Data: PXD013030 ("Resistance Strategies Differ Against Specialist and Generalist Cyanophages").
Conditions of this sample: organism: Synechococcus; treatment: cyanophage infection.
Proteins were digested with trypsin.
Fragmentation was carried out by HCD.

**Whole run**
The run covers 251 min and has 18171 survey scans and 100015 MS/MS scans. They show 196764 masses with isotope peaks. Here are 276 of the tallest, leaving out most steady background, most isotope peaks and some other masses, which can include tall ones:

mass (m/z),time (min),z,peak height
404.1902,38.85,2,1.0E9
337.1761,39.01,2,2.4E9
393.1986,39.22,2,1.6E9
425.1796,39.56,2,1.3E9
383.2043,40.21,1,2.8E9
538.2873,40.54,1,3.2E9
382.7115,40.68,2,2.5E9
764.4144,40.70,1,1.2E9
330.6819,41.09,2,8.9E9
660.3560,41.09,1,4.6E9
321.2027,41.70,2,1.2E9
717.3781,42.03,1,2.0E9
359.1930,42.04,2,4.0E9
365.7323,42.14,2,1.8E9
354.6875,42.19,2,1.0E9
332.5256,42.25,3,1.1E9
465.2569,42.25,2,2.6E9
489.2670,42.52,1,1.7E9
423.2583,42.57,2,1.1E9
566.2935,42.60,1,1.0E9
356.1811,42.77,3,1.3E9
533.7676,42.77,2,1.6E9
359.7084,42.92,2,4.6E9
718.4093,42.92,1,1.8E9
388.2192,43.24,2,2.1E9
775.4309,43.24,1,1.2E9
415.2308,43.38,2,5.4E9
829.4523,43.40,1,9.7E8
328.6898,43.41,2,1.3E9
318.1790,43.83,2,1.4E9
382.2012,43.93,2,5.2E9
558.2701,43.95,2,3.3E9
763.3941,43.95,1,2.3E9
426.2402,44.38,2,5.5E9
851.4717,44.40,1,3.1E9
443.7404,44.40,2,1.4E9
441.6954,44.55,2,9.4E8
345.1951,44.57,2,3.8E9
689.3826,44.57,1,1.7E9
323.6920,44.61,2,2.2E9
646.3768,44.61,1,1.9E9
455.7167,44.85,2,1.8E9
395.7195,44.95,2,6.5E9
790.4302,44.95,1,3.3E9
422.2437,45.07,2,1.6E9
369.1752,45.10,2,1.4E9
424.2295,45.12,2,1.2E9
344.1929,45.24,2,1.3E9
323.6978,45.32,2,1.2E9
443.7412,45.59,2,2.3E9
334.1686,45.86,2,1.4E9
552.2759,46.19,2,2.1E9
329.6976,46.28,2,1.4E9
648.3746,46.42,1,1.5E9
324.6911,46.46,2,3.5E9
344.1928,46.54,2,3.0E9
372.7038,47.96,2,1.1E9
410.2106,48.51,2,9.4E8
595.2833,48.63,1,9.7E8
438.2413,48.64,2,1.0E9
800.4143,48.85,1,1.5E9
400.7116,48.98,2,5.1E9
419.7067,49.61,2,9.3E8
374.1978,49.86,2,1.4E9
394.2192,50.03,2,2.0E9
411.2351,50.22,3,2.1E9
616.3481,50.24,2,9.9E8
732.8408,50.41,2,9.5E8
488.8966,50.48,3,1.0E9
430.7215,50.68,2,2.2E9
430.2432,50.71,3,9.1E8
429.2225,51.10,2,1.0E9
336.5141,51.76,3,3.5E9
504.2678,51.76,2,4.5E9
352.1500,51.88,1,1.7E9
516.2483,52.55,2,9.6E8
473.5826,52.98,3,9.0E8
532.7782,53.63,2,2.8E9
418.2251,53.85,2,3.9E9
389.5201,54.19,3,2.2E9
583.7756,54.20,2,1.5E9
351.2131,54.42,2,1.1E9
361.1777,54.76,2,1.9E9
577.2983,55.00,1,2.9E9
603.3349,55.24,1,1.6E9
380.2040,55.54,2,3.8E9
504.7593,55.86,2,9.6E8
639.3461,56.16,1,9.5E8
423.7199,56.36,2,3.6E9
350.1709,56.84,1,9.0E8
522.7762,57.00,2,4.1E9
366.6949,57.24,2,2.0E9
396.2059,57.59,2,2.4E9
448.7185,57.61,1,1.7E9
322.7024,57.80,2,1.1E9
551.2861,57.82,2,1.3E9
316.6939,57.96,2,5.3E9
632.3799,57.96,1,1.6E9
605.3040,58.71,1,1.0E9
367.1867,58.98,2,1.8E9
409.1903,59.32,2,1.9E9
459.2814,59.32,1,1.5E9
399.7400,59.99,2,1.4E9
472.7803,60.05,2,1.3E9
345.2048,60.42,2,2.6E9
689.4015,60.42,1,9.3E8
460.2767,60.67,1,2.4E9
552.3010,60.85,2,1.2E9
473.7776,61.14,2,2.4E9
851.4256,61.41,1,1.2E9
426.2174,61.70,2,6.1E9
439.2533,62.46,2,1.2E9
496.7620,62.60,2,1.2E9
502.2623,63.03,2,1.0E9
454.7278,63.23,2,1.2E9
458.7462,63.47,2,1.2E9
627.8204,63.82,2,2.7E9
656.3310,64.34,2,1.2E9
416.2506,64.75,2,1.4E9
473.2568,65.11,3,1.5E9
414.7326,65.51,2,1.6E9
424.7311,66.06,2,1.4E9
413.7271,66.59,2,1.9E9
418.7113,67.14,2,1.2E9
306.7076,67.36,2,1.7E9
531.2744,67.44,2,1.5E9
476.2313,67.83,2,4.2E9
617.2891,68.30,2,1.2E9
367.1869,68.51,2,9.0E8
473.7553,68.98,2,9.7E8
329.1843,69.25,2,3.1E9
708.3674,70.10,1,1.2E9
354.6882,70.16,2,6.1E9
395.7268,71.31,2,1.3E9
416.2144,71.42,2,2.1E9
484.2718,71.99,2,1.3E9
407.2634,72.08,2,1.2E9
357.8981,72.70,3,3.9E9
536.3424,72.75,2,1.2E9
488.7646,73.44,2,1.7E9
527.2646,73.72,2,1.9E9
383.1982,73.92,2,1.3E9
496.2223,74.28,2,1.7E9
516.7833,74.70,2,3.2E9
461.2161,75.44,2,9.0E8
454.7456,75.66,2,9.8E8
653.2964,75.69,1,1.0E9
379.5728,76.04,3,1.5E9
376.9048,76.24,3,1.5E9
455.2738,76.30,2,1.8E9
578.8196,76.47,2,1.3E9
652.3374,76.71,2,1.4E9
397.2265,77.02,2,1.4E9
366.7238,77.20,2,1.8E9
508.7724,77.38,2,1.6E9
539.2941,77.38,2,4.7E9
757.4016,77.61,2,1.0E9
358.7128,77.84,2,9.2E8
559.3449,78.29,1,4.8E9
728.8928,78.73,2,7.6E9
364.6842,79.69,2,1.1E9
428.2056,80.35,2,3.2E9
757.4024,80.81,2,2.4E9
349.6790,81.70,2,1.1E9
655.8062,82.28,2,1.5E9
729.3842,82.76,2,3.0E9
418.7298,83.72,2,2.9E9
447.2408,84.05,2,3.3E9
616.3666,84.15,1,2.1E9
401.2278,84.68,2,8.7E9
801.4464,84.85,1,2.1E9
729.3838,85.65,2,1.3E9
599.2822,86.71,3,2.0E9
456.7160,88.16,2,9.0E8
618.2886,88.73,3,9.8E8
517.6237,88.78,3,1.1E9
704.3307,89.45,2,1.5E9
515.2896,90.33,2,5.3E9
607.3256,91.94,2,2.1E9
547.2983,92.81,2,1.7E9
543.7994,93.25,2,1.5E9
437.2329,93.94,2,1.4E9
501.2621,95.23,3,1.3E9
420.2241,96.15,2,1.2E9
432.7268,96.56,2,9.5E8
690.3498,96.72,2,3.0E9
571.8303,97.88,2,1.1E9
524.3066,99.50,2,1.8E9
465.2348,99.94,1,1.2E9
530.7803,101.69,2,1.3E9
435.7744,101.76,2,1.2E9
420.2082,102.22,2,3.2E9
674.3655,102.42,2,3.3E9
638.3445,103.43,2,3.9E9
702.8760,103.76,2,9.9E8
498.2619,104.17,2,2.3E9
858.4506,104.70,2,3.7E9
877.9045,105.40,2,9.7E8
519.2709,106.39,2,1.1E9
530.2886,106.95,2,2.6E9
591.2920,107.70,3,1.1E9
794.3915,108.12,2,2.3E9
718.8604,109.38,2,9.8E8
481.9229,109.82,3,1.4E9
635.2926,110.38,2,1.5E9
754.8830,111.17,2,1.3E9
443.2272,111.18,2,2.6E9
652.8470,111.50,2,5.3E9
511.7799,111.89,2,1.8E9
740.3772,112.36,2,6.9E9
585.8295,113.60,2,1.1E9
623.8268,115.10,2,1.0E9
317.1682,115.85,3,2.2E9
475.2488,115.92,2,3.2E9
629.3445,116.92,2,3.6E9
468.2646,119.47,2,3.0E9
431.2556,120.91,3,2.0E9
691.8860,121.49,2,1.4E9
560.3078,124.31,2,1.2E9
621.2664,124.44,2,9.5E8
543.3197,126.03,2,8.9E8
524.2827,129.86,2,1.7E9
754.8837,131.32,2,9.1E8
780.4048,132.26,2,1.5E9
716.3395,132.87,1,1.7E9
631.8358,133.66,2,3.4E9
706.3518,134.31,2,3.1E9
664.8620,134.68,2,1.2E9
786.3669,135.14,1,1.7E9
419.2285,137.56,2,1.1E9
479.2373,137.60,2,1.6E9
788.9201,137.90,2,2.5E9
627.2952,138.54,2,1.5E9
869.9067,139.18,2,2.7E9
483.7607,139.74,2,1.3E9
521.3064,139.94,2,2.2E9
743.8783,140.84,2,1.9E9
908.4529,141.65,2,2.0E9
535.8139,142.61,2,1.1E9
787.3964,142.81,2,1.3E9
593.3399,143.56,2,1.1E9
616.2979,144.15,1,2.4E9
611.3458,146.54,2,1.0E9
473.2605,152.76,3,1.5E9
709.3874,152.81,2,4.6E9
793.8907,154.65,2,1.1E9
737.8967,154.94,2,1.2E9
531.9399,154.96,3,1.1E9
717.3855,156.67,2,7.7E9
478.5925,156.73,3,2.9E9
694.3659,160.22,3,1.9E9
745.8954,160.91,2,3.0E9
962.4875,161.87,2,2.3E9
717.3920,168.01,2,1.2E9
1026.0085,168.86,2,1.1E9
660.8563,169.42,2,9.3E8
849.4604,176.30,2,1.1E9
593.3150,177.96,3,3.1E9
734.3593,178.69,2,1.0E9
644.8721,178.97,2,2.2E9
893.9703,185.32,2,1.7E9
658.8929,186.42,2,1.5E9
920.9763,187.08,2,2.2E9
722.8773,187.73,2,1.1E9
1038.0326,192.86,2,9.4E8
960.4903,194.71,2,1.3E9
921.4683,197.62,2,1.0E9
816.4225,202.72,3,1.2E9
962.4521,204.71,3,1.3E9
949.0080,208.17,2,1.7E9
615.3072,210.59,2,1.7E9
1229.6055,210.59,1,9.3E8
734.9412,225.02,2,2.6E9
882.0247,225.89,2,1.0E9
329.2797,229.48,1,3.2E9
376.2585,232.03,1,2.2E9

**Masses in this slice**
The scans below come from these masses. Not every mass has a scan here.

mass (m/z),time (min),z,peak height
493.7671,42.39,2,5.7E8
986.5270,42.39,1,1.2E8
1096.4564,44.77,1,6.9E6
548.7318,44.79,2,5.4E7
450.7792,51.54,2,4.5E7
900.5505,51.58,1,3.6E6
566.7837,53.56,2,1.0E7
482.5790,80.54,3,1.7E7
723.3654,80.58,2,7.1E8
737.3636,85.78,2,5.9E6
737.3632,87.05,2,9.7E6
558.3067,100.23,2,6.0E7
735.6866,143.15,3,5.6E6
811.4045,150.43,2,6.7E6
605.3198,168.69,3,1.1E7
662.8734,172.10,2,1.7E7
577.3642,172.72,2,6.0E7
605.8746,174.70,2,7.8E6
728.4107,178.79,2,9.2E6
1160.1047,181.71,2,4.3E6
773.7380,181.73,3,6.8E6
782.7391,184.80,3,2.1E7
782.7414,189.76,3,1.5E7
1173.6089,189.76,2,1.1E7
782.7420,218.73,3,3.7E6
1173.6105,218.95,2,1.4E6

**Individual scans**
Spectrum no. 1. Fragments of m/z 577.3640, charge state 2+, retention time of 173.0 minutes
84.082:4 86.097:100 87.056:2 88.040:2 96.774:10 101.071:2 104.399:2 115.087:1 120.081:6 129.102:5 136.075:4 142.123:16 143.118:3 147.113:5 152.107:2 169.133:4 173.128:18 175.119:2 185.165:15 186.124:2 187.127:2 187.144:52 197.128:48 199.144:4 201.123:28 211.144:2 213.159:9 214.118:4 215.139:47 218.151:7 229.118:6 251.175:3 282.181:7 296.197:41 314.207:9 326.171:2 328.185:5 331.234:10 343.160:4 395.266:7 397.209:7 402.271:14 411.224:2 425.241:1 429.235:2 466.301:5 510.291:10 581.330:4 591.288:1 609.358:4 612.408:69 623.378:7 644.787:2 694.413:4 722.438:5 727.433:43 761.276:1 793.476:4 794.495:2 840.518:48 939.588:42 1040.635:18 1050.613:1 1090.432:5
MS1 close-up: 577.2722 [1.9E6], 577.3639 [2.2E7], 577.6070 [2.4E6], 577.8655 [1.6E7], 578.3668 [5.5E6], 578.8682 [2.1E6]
Peak labels: [(84.082, "immonium K-NH3"), (86.097, "immonium L/I"), (88.040, "immonium D"), (129.102, "y1-H2O+"), (147.113, "y1+"), (185.165, "internal VL-CO"), (187.144, "a2+"), (197.128, "b2-H2O+"), (201.123, "y2-NH3+"), (211.144, "internal PI"), (213.159, "internal VL"), (215.139, "b2+"), (218.151, "y2+"), (229.118, "internal LD"), (282.181, "internal PIA"), (296.197, "b3-H2O+"), (314.207, "b3+"), (326.171, "internal LDP"), (328.185, "internal VLD"), (331.234, "y3+"), (395.266, "internal PIAL"), (397.209, "internal DPIA"), (402.271, "y4+"), (425.241, "internal VLDP"), (429.235, "internal TVLD"), (466.301, "internal PIALA"), (612.408, "y6+"), (727.433, "y7+"), (840.518, "y8+"), (939.588, "y9+"), (1040.635, "y10+")]
Best hit: ITVLDPIALAK
Confidence: firm
Runners-up: -

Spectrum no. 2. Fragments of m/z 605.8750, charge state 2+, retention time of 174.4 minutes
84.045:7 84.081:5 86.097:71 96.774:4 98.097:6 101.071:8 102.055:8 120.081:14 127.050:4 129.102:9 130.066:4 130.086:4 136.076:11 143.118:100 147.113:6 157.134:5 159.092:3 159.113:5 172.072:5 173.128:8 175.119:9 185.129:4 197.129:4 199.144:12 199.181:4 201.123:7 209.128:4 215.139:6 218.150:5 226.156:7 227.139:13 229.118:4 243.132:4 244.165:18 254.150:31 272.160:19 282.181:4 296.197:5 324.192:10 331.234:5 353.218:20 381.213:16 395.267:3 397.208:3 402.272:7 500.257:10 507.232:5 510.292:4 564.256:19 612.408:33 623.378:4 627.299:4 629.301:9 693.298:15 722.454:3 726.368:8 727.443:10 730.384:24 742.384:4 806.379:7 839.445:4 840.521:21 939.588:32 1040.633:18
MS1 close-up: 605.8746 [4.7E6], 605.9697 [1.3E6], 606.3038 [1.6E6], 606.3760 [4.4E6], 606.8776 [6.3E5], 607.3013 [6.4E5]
Compared with scan 1, this peptide measures about 57.02 Da heavier. Shared peaks include scan 1's y2+, y3+, y4+, y6+, y7+, y8+, y9+ and y10+. Shifted by that mass: scan 1's b2+ to 272.160.
Peak labels: [(84.081, "immonium K-NH3"), (86.097, "immonium L/I"), (129.102, "y1-H2O+"), (130.086, "y1-NH3+"), (143.118, "a1+"), (147.113, "y1+"), (157.134, "internal IA-CO"), (185.129, "internal IA"), (201.123, "y2-NH3+"), (218.150, "y2+"), (229.118, "internal LD"), (244.165, "a2+"), (254.150, "b2-H2O+"), (272.160, "b2+"), (282.181, "internal PIA"), (331.234, "y3+"), (353.218, "b3-H2O+"), (395.267, "internal PIAL"), (397.208, "internal DPIA"), (402.272, "y4+"), (612.408, "y6+"), (727.443, "y7+"), (840.521, "y8+"), (939.588, "y9+"), (1040.633, "y10+")]
Best hit: [+57.0215]-ITVLDPIALAK
Confidence: good
Runners-up: -

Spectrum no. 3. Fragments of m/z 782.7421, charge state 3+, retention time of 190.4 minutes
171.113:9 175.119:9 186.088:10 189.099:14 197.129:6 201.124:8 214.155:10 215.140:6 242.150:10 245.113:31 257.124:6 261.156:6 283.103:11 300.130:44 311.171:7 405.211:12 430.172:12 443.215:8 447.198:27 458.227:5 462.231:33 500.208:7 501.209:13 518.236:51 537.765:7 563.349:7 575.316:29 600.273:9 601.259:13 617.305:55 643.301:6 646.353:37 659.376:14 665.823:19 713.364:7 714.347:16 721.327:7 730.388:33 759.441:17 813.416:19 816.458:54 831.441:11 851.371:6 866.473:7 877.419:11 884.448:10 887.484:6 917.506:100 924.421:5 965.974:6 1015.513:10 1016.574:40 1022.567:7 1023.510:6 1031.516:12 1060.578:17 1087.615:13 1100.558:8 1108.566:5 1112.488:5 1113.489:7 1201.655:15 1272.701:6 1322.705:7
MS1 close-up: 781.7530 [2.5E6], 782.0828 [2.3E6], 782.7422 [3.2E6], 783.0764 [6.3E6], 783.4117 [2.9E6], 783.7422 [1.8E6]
Peak labels: [(242.150, "internal GIA"), (257.124, "internal ANA"), (261.156, "y2+"), (405.211, "y4+"), (462.231, "y5+"), (575.316, "y6+"), (646.353, "y7+"), (759.441, "y8+"), (816.458, "y9+"), (917.506, "y10+"), (1016.574, "y11+"), (1087.615, "y12+"), (1201.655, "y13+"), (1272.701, "y14+")]
Best hit: NQFAVLT[+27.9949]NGTANAVTGIALGGSNK
Confidence: speculative
Runners-up: NQFAVLTNGT[+27.9949]ANAVTGIALGGSNK (speculative); [+27.9949]-NQFAVLTNGTANAVTGIALGGSNK (speculative)
The fragments leave the site open.

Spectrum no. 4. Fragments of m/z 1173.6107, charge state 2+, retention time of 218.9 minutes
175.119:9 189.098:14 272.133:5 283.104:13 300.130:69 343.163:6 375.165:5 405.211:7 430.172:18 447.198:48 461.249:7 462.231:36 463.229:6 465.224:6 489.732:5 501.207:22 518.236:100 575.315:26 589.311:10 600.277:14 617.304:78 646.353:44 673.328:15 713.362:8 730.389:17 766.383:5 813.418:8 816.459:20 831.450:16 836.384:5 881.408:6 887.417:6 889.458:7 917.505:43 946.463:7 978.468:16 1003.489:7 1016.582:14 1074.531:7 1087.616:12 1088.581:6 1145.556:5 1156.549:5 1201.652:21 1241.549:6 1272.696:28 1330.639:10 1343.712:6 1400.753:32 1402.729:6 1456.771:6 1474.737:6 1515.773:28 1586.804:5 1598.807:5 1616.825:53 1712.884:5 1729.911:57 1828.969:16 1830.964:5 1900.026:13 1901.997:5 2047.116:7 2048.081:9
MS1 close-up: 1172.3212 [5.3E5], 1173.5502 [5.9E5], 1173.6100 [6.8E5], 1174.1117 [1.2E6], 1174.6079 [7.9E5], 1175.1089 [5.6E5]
Peak labels: [(405.211, "y4+"), (462.231, "y5+"), (575.315, "y6+"), (646.353, "y7+"), (816.459, "y9+"), (917.505, "y10+"), (1016.582, "y11+"), (1074.531, "b10+"), (1087.616, "y12+"), (1145.556, "b11+"), (1201.652, "y13+"), (1272.696, "y14+"), (1330.639, "b13+")]
Best hit: [+27.9949]-NQFAVLTNGTANAVTGIALGGSNK
Confidence: speculative
Runners-up: NQFAVLT[+27.9949]NGTANAVTGIALGGSNK (speculative); NQFAVLTNGT[+27.9949]ANAVTGIALGGSNK (speculative)
The fragments leave the site open.

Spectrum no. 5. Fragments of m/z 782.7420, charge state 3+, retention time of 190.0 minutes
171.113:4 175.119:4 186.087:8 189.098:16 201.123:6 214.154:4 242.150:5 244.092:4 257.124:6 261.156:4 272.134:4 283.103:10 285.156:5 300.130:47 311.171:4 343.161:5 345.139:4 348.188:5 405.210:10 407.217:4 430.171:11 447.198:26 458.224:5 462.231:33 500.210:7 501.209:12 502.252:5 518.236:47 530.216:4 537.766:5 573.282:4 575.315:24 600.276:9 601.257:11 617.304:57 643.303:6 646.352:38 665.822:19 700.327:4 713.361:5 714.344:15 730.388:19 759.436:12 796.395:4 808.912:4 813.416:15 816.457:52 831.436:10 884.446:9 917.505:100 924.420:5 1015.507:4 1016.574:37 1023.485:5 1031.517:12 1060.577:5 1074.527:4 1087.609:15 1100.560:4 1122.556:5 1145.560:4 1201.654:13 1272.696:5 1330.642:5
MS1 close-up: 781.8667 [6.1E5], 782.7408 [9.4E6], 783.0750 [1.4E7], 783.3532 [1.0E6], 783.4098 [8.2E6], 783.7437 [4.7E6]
Peak labels: [(171.113, "internal AV"), (186.087, "internal AN"), (201.123, "internal VT"), (242.150, "internal GIA"), (244.092, "internal T[+27.9949]N"), (257.124, "internal ANA"), (261.156, "y2+"), (285.156, "internal NAV"), (348.188, "y3+"), (405.210, "y4+"), (462.231, "y5+"), (575.315, "y6+"), (646.352, "y7+"), (759.436, "y8+"), (816.457, "y9+"), (917.505, "y10+"), (1016.574, "y11+"), (1074.527, "b10+"), (1087.609, "y12+"), (1145.560, "b11+"), (1201.654, "y13+"), (1272.696, "y14+"), (1330.642, "b13+")]
Best hit: NQFAVLT[+27.9949]NGTANAVTGIALGGSNK
Confidence: speculative
Runners-up: NQFAVLTNGT[+27.9949]ANAVTGIALGGSNK (speculative); [+27.9949]-NQFAVLTNGTANAVTGIALGGSNK (speculative)
The fragments leave the site open.

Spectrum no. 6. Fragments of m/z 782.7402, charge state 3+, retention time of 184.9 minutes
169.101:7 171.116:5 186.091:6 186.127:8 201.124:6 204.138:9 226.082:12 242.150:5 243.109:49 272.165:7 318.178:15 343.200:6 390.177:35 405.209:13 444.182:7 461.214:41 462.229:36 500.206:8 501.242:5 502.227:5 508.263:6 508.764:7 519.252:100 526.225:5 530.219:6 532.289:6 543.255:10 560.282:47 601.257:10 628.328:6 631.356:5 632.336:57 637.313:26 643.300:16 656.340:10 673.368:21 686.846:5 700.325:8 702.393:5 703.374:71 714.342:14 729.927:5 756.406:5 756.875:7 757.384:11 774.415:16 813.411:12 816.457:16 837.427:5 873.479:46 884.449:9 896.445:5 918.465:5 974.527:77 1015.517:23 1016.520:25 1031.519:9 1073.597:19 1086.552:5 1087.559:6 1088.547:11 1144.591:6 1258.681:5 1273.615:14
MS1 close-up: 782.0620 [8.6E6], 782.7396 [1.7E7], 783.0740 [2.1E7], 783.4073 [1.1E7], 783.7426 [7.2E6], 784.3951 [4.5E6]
Peak labels: [(226.082, "b2-NH3+"), (242.150, "internal GIA"), (243.109, "b2+"), (390.177, "b3+"), (405.209, "y4+"), (461.214, "b4+"), (462.229, "y5+"), (532.289, "a5+"), (543.255, "b5-NH3+"), (560.282, "b5+"), (656.340, "b6-NH3+"), (673.368, "b6+"), (756.406, "b7-H2O+"), (757.384, "b7-NH3+"), (774.415, "b7+"), (816.457, "y9+"), (837.427, "y18++")]
Best hit: NQFAVLTNGTANAVT[+27.9949]GIALGGSNK
Confidence: speculative
Runners-up: NQFAVLTNGT[+27.9949]ANAVTGIALGGSNK (speculative)
The fragments leave the site open.

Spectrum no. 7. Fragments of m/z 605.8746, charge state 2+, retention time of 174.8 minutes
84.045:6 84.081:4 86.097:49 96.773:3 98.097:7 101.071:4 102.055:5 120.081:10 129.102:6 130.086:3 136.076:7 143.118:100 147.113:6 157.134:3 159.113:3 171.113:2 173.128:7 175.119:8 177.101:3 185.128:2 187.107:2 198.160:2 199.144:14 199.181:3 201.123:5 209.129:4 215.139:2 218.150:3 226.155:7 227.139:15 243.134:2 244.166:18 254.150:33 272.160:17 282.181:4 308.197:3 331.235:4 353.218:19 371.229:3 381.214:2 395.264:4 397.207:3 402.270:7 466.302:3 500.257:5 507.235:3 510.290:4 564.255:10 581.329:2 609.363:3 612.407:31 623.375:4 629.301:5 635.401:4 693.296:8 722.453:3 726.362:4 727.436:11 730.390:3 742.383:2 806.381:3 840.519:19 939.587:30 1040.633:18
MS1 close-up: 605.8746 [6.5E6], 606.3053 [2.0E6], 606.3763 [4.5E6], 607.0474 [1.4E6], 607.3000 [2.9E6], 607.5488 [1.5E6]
The same precursor as scan 2 and at about the same time. Shared peaks include that scan's y2+, y3+, y4+, y6+, y7+, y8+, y9+ and y10+.
Peak labels: [(84.081, "immonium K-NH3"), (86.097, "immonium L/I"), (129.102, "y1-H2O+"), (130.086, "y1-NH3+"), (143.118, "a1+"), (147.113, "y1+"), (157.134, "internal IA-CO"), (171.113, "b1+"), (185.128, "internal IA"), (201.123, "y2-NH3+"), (218.150, "y2+"), (244.166, "a2+"), (254.150, "b2-H2O+"), (272.160, "b2+"), (282.181, "internal PIA"), (331.235, "y3+"), (353.218, "b3-H2O+"), (371.229, "b3+"), (395.264, "internal PIAL"), (397.207, "internal DPIA"), (402.270, "y4+"), (466.302, "b4-H2O+"), (581.329, "b5-H2O+"), (612.407, "y6+"), (727.436, "y7+"), (840.519, "y8+"), (939.587, "y9+"), (1040.633, "y10+")]
Best hit: [+57.0215]-ITVLDPIALAK
Confidence: fair
Runners-up: -

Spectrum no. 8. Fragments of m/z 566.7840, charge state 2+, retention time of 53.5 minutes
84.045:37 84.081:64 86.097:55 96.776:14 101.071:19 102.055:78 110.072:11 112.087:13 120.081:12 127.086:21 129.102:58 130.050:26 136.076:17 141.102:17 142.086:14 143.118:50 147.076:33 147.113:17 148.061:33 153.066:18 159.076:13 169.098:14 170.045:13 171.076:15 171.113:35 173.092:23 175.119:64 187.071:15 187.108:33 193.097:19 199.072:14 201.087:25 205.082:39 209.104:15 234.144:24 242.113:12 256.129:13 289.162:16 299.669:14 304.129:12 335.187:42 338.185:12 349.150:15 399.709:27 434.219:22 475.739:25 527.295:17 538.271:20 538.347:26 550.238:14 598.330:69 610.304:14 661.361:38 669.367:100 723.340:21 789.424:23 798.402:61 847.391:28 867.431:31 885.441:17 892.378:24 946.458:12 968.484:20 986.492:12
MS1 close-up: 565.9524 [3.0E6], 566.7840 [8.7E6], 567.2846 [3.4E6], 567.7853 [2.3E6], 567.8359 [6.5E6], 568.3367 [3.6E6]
Peak labels: [(84.045, "immonium E-H2O"), (86.097, "immonium L/I"), (102.055, "immonium E"), (112.087, "immonium R-NH3"), (147.076, "y2+"), (299.669, "b5++"), (335.187, "b6++"), (399.709, "b7++"), (434.219, "b8-H2O++"), (527.295, "b4+"), (598.330, "b5+"), (669.367, "b6+"), (798.402, "b7+"), (867.431, "b8-H2O+"), (885.441, "b8+"), (968.484, "b9-H2O+"), (986.492, "b9+")]
Best hit: [+57.0215]-RLAEAAESTAG
Confidence: tentative
Runners-up: RLAE[+57.0215]AAESTAG (speculative)
The fragments leave the site open.

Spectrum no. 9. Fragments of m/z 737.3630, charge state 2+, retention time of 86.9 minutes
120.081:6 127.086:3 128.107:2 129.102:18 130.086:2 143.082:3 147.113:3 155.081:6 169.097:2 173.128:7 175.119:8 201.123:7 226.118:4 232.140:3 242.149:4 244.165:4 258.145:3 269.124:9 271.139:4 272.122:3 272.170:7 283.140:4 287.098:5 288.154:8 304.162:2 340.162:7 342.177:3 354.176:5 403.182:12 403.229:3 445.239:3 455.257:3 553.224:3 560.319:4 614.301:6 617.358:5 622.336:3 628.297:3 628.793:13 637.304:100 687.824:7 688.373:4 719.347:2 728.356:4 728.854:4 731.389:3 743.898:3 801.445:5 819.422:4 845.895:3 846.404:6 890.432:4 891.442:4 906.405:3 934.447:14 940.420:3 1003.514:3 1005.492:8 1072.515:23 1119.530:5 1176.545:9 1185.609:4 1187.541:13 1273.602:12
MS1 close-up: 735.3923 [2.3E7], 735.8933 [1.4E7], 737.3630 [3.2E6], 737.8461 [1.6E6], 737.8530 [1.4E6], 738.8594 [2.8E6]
Peak labels: [(127.086, "internal PG-CO"), (155.081, "internal PG"), (173.128, "a2+"), (175.119, "y1+"), (201.123, "b2+"), (269.124, "internal PGN"), (304.162, "y2+"), (340.162, "internal PGNA"), (403.229, "y3+"), (617.358, "y5+"), (628.297, "y12-H2O++"), (628.793, "y12-NH3++"), (637.304, "y12++"), (687.824, "y13++"), (728.356, "precursor-H2O++"), (728.854, "precursor-NH3++"), (819.422, "y7+"), (934.447, "y8+"), (1005.492, "y9+"), (1119.530, "y10+"), (1176.545, "y11+"), (1273.602, "y12+")]
Best hit: VTPGNAS[+27.9949]SDTIVER
Confidence: good
Runners-up: -

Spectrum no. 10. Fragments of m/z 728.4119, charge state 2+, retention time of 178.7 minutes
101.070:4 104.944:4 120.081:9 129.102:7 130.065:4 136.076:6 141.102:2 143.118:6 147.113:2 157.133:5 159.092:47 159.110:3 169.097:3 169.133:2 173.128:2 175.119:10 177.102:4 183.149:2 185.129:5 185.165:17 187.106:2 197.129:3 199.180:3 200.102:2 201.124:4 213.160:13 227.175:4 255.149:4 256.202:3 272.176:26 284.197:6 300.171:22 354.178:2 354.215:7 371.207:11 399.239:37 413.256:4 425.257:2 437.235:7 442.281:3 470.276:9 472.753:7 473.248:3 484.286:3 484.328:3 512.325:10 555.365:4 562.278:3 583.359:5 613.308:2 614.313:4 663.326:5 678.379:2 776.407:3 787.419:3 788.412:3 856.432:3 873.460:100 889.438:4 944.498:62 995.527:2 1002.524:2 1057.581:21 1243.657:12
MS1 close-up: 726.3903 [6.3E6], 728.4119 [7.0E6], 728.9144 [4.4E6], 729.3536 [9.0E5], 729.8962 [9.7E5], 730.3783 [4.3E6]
Peak labels: [(101.070, "immonium Q"), (141.102, "internal AP-CO"), (157.133, "internal IA-CO"), (159.092, "immonium W"), (169.097, "internal AP"), (175.119, "y1+"), (185.129, "internal IA"), (185.165, "a2+"), (213.160, "b2+"), (272.176, "internal IW-CO"), (300.171, "internal IW"), (371.207, "internal WIA"), (399.239, "b3+"), (413.256, "internal IWI"), (437.235, "y7++"), (472.753, "y8++"), (484.328, "a4+"), (512.325, "b4+"), (555.365, "a5+"), (562.278, "y4+"), (583.359, "b5+"), (663.326, "y5+"), (776.407, "y6+"), (856.432, "y7-NH3+"), (873.460, "y7+"), (944.498, "y8+"), (1057.581, "y9+"), (1243.657, "y10+")]
Best hit: VIWIAPITQQMR
Confidence: firm
Runners-up: -

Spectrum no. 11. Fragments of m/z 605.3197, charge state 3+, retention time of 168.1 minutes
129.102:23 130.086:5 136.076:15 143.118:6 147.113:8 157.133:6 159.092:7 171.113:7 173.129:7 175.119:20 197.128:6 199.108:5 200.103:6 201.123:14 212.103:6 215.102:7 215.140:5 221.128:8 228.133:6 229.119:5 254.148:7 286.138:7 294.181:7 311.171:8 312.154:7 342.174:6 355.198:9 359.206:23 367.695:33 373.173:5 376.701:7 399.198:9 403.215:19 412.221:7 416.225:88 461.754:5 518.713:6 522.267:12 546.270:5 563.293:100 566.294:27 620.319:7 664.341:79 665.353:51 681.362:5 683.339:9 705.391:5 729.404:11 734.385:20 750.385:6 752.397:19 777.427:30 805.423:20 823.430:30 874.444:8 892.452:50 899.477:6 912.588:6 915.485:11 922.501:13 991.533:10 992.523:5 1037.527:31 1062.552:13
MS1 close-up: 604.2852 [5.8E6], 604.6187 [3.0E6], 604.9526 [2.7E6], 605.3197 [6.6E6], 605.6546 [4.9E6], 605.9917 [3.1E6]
Peak labels: [(129.102, "a1+"), (143.118, "internal AV-CO"), (171.113, "internal AV"), (175.119, "y1+"), (197.128, "internal LT-H2O"), (199.108, "internal PT"), (200.103, "y4-NH3++"), (201.123, "internal DL-CO"), (212.103, "internal PN"), (215.102, "internal VD"), (215.140, "internal LT"), (229.119, "internal DL"), (254.148, "b2+"), (286.138, "internal AVD"), (311.171, "internal PNV"), (342.174, "y3-NH3+"), (355.198, "b3+"), (359.206, "y3+"), (373.173, "internal SAVD"), (399.198, "y4-NH3+"), (412.221, "internal TPNV"), (416.225, "y4+"), (546.270, "y5-NH3+"), (563.293, "y5+"), (566.294, "b5+"), (664.341, "y6+"), (665.353, "b6+"), (734.385, "b7-H2O+"), (752.397, "b7+"), (777.427, "y7+"), (805.423, "b8-H2O+"), (823.430, "b8+"), (874.444, "y8-H2O+"), (892.452, "y8+"), (922.501, "b9+"), (991.533, "y9+"), (1037.527, "b10+"), (1062.552, "y10+")]
Best hit: [+57.0215]-VPTPNVSAVDLTFGPSR
Confidence: tentative
Runners-up: -

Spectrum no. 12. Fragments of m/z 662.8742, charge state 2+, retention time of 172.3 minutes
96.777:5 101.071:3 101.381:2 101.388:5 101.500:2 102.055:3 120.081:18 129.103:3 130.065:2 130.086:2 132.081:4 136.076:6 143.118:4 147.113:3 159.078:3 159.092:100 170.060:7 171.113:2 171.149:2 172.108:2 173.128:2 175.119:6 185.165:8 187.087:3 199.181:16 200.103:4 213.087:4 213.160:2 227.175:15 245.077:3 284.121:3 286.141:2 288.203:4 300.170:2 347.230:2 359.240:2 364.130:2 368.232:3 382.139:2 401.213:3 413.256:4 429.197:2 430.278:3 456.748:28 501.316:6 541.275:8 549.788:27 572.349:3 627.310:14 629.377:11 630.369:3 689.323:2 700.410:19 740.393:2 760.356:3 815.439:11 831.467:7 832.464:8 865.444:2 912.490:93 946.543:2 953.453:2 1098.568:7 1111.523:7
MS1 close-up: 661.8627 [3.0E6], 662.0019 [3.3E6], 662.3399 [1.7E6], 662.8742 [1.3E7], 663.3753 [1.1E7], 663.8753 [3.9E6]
Peak labels: [(159.092, "immonium W"), (175.119, "y1+"), (199.181, "a2+"), (200.103, "internal AGA"), (213.087, "internal PD"), (227.175, "b2+"), (300.170, "internal LW"), (359.240, "y3+"), (413.256, "b3+"), (430.278, "y4+"), (456.748, "y10++"), (501.316, "y5+"), (541.275, "y11-NH3++"), (549.788, "y11++"), (572.349, "y6+"), (629.377, "y7+"), (700.410, "y8+"), (815.439, "y9+"), (912.490, "y10+"), (1098.568, "y11+")]
Best hit: LLWPDAGAAALAR
Confidence: firm
Runners-up: -

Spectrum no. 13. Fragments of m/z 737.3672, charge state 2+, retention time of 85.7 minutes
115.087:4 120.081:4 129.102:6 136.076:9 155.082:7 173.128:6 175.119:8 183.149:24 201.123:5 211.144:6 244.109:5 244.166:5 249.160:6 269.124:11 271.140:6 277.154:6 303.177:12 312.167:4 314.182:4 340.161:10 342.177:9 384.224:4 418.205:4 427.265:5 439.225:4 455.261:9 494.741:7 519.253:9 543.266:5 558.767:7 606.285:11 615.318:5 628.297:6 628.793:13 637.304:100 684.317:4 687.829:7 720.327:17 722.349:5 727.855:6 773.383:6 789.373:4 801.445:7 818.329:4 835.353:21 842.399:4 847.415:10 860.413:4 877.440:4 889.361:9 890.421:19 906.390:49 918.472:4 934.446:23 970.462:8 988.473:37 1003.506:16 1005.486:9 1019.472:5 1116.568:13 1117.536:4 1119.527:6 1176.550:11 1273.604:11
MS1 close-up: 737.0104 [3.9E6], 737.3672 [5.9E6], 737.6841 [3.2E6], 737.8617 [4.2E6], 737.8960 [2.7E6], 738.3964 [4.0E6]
Same precursor as scan 9. A modification may sit on another residue here, which would move the fragments between the two sites. The peaks in common include that scan's y1+, y8+, y9+, y10+, y11+, y12+, y12++ and y13++.
Peak labels: [(173.128, "a2+"), (175.119, "y1+"), (201.123, "b2+"), (269.124, "internal PGN"), (340.161, "internal PGNA"), (628.297, "y12-H2O++"), (628.793, "y12-NH3++"), (637.304, "y12++"), (687.829, "y13++"), (847.415, "y7+"), (934.446, "y8+"), (1005.486, "y9+"), (1119.527, "y10+"), (1176.550, "y11+"), (1273.604, "y12+")]
Best hit: VTPGNASS[+27.9949]DTIVER
Confidence: tentative
Runners-up: VTPGNASSDT[+27.9949]IVER (speculative)
The fragments leave the site open.

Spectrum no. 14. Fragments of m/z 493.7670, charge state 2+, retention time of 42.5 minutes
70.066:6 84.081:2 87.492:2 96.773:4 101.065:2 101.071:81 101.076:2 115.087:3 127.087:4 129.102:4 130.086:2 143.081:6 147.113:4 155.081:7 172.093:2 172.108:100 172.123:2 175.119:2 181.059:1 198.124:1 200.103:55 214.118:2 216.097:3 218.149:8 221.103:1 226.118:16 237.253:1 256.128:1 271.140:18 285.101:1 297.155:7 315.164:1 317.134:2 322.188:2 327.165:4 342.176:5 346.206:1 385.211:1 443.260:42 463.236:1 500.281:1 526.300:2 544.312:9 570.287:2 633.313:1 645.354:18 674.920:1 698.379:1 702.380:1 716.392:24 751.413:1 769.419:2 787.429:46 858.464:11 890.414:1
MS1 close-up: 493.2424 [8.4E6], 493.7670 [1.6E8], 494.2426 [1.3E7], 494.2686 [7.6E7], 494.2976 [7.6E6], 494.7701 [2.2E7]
Peak labels: [(70.066, "immonium P"), (84.081, "immonium K-NH3"), (101.071, "a1+"), (115.087, "internal AA-CO"), (129.102, "y1-H2O+"), (130.086, "y1-NH3+"), (143.081, "internal AA"), (147.113, "y1+"), (172.108, "a2+"), (198.124, "internal PQ-CO"), (200.103, "b2+"), (214.118, "internal AAA"), (218.149, "y2+"), (226.118, "internal PQ"), (271.140, "b3+"), (297.155, "internal PQA"), (315.164, "internal AAAT"), (327.165, "internal TPQ"), (342.176, "b4+"), (346.206, "y3+"), (385.211, "y8-H2O++"), (443.260, "y4+"), (526.300, "y5-H2O+"), (544.312, "y5+"), (645.354, "y6+"), (698.379, "y7-H2O+"), (716.392, "y7+"), (769.419, "y8-H2O+"), (787.429, "y8+"), (858.464, "y9+")]
Best hit: [+57.0215]-AAAATTPQAK
Confidence: good
Runners-up: -

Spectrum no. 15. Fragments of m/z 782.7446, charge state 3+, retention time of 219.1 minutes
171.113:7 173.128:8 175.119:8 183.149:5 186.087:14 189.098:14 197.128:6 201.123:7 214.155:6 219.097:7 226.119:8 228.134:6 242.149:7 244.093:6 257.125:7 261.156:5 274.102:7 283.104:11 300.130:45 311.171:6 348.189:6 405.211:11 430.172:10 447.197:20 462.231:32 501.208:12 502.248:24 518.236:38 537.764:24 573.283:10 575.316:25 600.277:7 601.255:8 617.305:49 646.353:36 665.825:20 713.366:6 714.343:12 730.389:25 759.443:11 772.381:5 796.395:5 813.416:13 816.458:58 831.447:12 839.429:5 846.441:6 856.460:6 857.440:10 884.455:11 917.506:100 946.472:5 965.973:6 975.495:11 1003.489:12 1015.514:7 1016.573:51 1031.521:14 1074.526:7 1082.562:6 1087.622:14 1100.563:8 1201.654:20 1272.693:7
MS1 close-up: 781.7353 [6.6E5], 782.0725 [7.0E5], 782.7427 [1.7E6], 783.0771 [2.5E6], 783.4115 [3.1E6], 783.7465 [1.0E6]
Peak labels: [(228.134, "internal LGG"), (242.149, "internal GIA"), (257.125, "internal ANA"), (261.156, "y2+"), (348.189, "y3+"), (405.211, "y4+"), (462.231, "y5+"), (575.316, "y6+"), (646.353, "y7+"), (759.443, "y8+"), (816.458, "y9+"), (917.506, "y10+"), (1016.573, "y11+"), (1074.526, "b10+"), (1087.622, "y12+"), (1201.654, "y13+"), (1272.693, "y14+")]
Best hit: NQFAVLT[+27.9949]NGTANAVTGIALGGSNK
Confidence: tentative
Runners-up: NQFAVLTNGT[+27.9949]ANAVTGIALGGSNK (speculative); [+27.9949]-NQFAVLTNGTANAVTGIALGGSNK (speculative)
The fragments leave the site open.

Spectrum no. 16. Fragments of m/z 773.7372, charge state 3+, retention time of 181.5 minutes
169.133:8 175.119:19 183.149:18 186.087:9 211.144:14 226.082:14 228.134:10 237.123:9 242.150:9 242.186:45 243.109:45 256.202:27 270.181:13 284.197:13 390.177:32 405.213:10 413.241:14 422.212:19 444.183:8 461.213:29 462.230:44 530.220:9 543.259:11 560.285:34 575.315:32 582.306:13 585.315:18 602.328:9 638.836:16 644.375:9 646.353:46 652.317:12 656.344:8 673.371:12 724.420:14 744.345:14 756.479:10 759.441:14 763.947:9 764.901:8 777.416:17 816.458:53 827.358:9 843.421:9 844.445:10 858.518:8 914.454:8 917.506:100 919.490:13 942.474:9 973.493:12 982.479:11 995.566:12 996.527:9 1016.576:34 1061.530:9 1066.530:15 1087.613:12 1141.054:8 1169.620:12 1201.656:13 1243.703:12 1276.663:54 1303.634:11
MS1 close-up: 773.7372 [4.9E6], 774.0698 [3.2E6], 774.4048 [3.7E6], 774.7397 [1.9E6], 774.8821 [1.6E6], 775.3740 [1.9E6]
Peak labels: [(186.087, "internal AN"), (226.082, "b2-NH3+"), (228.134, "internal LGG"), (242.150, "internal GIA"), (243.109, "b2+"), (284.197, "internal AVL"), (390.177, "b3+"), (405.213, "y4+"), (444.183, "b4-NH3+"), (461.213, "b4+"), (462.230, "y5+"), (543.259, "b5-NH3+"), (560.285, "b5+"), (575.315, "y6+"), (646.353, "y7+"), (656.344, "b6-NH3+"), (673.371, "b6+"), (759.441, "y8+"), (816.458, "y9+"), (917.506, "y10+"), (1016.576, "y11+"), (1087.613, "y12+"), (1201.656, "y13+"), (1303.634, "b13+")]
Best hit: NQFAVLTN[+0.9840]GTANAVTGIALGGSNK
Confidence: good
Runners-up: -

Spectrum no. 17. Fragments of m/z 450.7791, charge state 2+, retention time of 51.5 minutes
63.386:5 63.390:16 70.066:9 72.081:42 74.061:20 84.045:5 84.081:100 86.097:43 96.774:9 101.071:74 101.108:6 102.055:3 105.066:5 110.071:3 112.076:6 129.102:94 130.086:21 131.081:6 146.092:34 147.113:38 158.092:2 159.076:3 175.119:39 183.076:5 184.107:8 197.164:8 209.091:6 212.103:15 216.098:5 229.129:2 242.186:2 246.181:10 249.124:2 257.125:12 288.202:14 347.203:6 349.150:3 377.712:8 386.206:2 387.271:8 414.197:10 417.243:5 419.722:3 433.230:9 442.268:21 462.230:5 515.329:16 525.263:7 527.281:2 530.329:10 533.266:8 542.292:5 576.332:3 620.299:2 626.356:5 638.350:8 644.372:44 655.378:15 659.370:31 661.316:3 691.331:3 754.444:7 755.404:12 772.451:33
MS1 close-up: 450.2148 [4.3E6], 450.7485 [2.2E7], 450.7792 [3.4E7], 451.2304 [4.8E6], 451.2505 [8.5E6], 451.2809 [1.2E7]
Peak labels: [(72.081, "immonium V"), (84.045, "immonium E-H2O"), (84.081, "immonium K-NH3"), (86.097, "immonium L/I"), (101.108, "a1+"), (102.055, "immonium E"), (129.102, "y1-H2O+"), (130.086, "y1-NH3+"), (147.113, "y1+"), (242.186, "b2+"), (246.181, "y2+"), (414.197, "internal LEGN"), (442.268, "precursor-NH3++"), (525.263, "b5-NH3+"), (530.329, "y5+"), (542.292, "b5+"), (638.350, "b6-NH3+"), (655.378, "b6+"), (659.370, "y6+"), (754.444, "b7+"), (772.451, "y7+")]
Best hit: KLEGNIVK
Confidence: firm
Runners-up: -

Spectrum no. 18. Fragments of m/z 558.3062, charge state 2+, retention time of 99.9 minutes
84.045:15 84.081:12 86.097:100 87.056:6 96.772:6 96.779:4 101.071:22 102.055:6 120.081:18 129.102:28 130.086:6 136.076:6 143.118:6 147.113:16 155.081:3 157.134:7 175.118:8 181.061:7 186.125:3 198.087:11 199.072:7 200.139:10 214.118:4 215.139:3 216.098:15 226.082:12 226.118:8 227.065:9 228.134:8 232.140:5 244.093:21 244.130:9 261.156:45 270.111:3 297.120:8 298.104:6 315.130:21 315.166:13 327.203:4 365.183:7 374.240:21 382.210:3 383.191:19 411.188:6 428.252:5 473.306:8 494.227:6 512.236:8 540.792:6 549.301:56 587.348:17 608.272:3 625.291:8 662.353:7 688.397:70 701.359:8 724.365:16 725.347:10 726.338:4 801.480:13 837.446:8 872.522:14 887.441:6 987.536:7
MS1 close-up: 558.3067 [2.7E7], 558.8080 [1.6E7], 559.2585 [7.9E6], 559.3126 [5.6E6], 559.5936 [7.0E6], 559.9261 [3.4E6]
Peak labels: [(84.045, "immonium Q-NH3"), (84.081, "immonium K-NH3"), (86.097, "immonium L/I"), (87.056, "immonium N"), (101.071, "a1+"), (129.102, "y1-H2O+"), (130.086, "y1-NH3+"), (147.113, "y1+"), (186.125, "internal NV-CO"), (200.139, "internal IN-CO"), (214.118, "internal NV"), (215.139, "internal IT"), (216.098, "a2+"), (226.082, "b2-H2O+"), (227.065, "b2-NH3+"), (228.134, "internal IN"), (244.093, "b2+"), (244.130, "y2-NH3+"), (261.156, "y2+"), (297.120, "b3-H2O+"), (298.104, "b3-NH3+"), (315.130, "b3+"), (315.166, "internal TNV"), (327.203, "internal NVI"), (374.240, "y3+"), (411.188, "b4-NH3+"), (428.252, "y8-NH3++"), (473.306, "y4+"), (512.236, "b5-NH3+"), (549.301, "precursor-H2O++"), (587.348, "y5+"), (625.291, "b6-H2O+"), (688.397, "y6+"), (724.365, "b7-H2O+"), (725.347, "b7-NH3+"), (801.480, "y7+"), (837.446, "b8-H2O+"), (872.522, "y8+"), (987.536, "y9+")]
Best hit: QDAITNVINK
Confidence: firm
Runners-up: -

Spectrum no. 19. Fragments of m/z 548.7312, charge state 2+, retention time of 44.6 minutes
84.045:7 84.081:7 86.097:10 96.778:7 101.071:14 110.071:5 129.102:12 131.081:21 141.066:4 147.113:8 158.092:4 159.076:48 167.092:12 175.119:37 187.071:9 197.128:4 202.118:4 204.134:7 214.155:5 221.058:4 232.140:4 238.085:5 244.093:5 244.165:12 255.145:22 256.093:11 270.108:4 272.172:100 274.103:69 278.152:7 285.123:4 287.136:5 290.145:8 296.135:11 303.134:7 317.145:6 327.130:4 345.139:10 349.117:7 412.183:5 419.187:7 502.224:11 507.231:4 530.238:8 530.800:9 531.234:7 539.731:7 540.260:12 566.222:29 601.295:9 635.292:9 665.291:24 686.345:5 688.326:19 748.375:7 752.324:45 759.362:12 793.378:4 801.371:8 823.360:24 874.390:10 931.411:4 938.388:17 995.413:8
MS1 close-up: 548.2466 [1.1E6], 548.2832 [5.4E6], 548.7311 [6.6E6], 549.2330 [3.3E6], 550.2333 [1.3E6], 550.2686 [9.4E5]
Peak labels: [(84.045, "immonium E-H2O"), (131.081, "a2+"), (141.066, "b2-H2O+"), (158.092, "y1-NH3+"), (159.076, "b2+"), (175.119, "y1+"), (187.071, "internal DA"), (244.093, "internal GDA"), (256.093, "b3-H2O+"), (274.103, "b3+"), (290.145, "y2+"), (317.145, "a4+"), (327.130, "b4-H2O+"), (345.139, "b4+"), (412.183, "y7++"), (419.187, "y3+"), (502.224, "y4-CH4SO+"), (539.731, "precursor-H2O++"), (566.222, "y4+"), (601.295, "y5-CH4SO+"), (665.291, "y5+"), (688.326, "y6-CH4SO+"), (752.324, "y6+"), (759.362, "y7-CH4SO+"), (823.360, "y7+"), (874.390, "y8-CH4SO+"), (931.411, "y9-CH4SO+"), (938.388, "y8+"), (995.413, "y9+")]
Best hit: TGDASVM[+15.9949]EDR
Confidence: firm
Runners-up: -

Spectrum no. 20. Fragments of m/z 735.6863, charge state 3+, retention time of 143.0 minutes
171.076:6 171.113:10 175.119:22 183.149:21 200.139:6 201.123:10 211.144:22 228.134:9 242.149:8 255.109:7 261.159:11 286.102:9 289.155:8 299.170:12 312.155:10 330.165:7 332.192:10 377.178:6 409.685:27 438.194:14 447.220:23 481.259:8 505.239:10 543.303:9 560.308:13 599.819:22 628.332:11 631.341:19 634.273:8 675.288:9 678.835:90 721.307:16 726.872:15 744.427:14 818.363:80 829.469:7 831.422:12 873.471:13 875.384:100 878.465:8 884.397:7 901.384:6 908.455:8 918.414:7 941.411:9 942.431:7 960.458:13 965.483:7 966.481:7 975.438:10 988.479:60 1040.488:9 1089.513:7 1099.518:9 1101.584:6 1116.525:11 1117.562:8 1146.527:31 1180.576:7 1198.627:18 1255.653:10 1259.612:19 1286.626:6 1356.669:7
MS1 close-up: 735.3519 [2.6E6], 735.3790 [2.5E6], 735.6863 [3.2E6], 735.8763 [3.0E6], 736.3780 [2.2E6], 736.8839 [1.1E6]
Peak labels: [(171.113, "internal GL"), (175.119, "y1+"), (200.139, "internal NL-CO"), (201.123, "internal LS"), (228.134, "internal NL"), (242.149, "internal LQ"), (286.102, "b3-H2O+"), (299.170, "internal GLQ"), (377.178, "y3+"), (409.685, "y7++"), (438.194, "y8++"), (505.239, "y4+"), (634.273, "y5+"), (675.288, "b7+"), (721.307, "y6+"), (818.363, "y7+"), (875.384, "y8+"), (901.384, "b10-NH3+"), (918.414, "b10+"), (975.438, "b11+"), (988.479, "y9+"), (1116.525, "y10+"), (1286.626, "y12+")]
Best hit: DSTSGNLSGVGLQLGPSEQSDR at M+1
Confidence: firm
Runners-up: -

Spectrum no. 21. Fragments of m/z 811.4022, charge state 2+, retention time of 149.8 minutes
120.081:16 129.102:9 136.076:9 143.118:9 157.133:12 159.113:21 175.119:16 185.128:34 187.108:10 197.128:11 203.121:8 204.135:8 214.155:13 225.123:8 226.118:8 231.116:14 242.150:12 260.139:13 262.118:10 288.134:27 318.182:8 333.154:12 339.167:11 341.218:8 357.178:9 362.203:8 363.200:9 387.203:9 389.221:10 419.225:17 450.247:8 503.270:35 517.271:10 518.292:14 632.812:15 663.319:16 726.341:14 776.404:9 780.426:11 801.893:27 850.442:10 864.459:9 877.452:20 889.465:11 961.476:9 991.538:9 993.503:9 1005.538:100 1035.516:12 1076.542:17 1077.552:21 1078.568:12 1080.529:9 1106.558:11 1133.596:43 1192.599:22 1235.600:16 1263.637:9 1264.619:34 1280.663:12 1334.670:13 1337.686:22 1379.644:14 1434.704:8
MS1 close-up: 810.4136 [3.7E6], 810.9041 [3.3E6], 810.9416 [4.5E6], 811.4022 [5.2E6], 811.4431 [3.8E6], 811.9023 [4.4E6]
Peak labels: [(120.081, "immonium F"), (175.119, "y1+"), (260.139, "a2+"), (288.134, "b2+"), (387.203, "b3+"), (850.442, "y7+"), (1035.516, "y9+"), (1106.558, "y10+"), (1235.600, "y11+"), (1334.670, "y12+")]
Best hit: TWVEANATQEVFAR
Confidence: good
Runners-up: -

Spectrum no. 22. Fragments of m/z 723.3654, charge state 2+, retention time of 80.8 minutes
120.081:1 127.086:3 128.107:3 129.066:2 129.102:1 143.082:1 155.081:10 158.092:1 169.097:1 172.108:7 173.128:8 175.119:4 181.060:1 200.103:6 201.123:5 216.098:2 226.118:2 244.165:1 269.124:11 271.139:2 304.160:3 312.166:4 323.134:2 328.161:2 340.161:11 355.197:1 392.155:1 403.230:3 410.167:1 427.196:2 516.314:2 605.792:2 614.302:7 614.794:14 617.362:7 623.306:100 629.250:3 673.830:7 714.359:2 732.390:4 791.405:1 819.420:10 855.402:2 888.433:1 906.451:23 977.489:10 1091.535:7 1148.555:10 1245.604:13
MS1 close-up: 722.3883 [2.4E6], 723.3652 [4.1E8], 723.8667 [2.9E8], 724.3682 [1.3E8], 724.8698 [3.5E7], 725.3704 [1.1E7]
Relative to scan 9, this peptide measures about 28.00 Da lighter. Shared peaks include scan 9's b2+, y1+, y2+, y3+, y5+ and y7+. Shifted by that mass: scan 9's y8+ to 906.451, y9+ to 977.489, y10+ to 1091.535, y11+ to 1148.555, y12+ to 1245.604.
Peak labels: [(127.086, "internal PG-CO"), (155.081, "internal PG"), (158.092, "y1-NH3+"), (173.128, "a2+"), (175.119, "y1+"), (201.123, "b2+"), (269.124, "internal PGN"), (304.160, "y2+"), (340.161, "internal PGNA"), (355.197, "b4+"), (403.230, "y3+"), (427.196, "internal PGNAS"), (516.314, "y4+"), (614.302, "y12-H2O++"), (614.794, "y12-NH3++"), (617.362, "y5+"), (623.306, "y12++"), (673.830, "y13++"), (714.359, "precursor-H2O++"), (732.390, "y6+"), (819.420, "y7+"), (888.433, "y8-H2O+"), (906.451, "y8+"), (977.489, "y9+"), (1091.535, "y10+"), (1148.555, "y11+"), (1245.604, "y12+")]
Best hit: VTPGNASSDTIVER
Confidence: firm
Runners-up: -

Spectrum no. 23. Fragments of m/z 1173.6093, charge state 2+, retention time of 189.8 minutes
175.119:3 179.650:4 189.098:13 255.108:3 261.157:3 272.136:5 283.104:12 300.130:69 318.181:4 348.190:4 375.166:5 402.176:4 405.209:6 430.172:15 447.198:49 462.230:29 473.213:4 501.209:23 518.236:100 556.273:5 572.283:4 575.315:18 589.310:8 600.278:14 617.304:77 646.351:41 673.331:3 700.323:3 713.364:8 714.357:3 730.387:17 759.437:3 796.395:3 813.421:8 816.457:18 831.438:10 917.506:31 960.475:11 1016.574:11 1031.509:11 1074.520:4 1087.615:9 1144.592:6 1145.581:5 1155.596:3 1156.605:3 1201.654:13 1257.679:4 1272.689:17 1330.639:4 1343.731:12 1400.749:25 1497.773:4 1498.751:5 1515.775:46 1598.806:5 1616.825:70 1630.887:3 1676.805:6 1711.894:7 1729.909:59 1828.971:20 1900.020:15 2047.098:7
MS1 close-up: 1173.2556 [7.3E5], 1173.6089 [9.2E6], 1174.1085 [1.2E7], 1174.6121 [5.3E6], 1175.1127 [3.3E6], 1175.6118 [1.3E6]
Compared with scan 16, the neutral mass is about 27.01 Da heavier. Recurring here: scan 16's y6+, y7+, y8+, y9+, y10+, y11+, y12+ and y13+. Moved by the same mass: that scan's b13+ to 1330.639.
Peak labels: [(261.157, "y2+"), (318.181, "internal FAV"), (348.190, "y3+"), (405.209, "y4+"), (462.230, "y5+"), (575.315, "y6+"), (646.351, "y7+"), (759.437, "y8+"), (816.457, "y9+"), (917.506, "y10+"), (1016.574, "y11+"), (1074.520, "b10+"), (1087.615, "y12+"), (1201.654, "y13+"), (1272.689, "y14+"), (1330.639, "b13+")]
Best hit: [+27.9949]-NQFAVLTNGTANAVTGIALGGSNK
Confidence: fair
Runners-up: -

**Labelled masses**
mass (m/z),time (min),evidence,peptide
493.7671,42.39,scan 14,[+57.0215]-AAAATTPQAK
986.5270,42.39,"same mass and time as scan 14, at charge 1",[+57.0215]-AAAATTPQAK
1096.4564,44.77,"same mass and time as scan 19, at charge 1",TGDASVM[+15.9949]EDR
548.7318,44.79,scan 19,TGDASVM[+15.9949]EDR
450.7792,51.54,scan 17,KLEGNIVK
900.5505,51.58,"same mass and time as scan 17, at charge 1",KLEGNIVK
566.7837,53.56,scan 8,[+57.0215]-RLAEAAESTAG (only a guess)
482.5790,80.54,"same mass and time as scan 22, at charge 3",VTPGNASSDTIVER
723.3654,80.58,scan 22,VTPGNASSDTIVER
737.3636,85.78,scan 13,VTPGNASS[+27.9949]DTIVER (site uncertain)
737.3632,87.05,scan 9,VTPGNAS[+27.9949]SDTIVER
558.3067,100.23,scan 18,QDAITNVINK
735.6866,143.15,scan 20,DSTSGNLSGVGLQLGPSEQSDR at M+1
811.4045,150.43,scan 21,TWVEANATQEVFAR
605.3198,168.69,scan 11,[+57.0215]-VPTPNVSAVDLTFGPSR (uncertain)
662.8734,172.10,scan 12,LLWPDAGAAALAR
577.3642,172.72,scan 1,ITVLDPIALAK
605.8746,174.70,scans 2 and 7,[+57.0215]-ITVLDPIALAK
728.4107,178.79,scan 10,VIWIAPITQQMR
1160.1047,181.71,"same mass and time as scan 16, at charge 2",NQFAVLTN[+0.9840]GTANAVTGIALGGSNK
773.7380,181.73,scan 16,NQFAVLTN[+0.9840]GTANAVTGIALGGSNK
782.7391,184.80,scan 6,NQFAVLTNGTANAVT[+27.9949]GIALGGSNK (only a guess)
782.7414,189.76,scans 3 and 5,NQFAVLT[+27.9949]NGTANAVTGIALGGSNK (site uncertain)
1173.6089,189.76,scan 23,[+27.9949]-NQFAVLTNGTANAVTGIALGGSNK (uncertain)
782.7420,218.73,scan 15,NQFAVLT[+27.9949]NGTANAVTGIALGGSNK (site uncertain)
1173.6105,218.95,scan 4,[+27.9949]-NQFAVLTNGTANAVTGIALGGSNK (only a guess)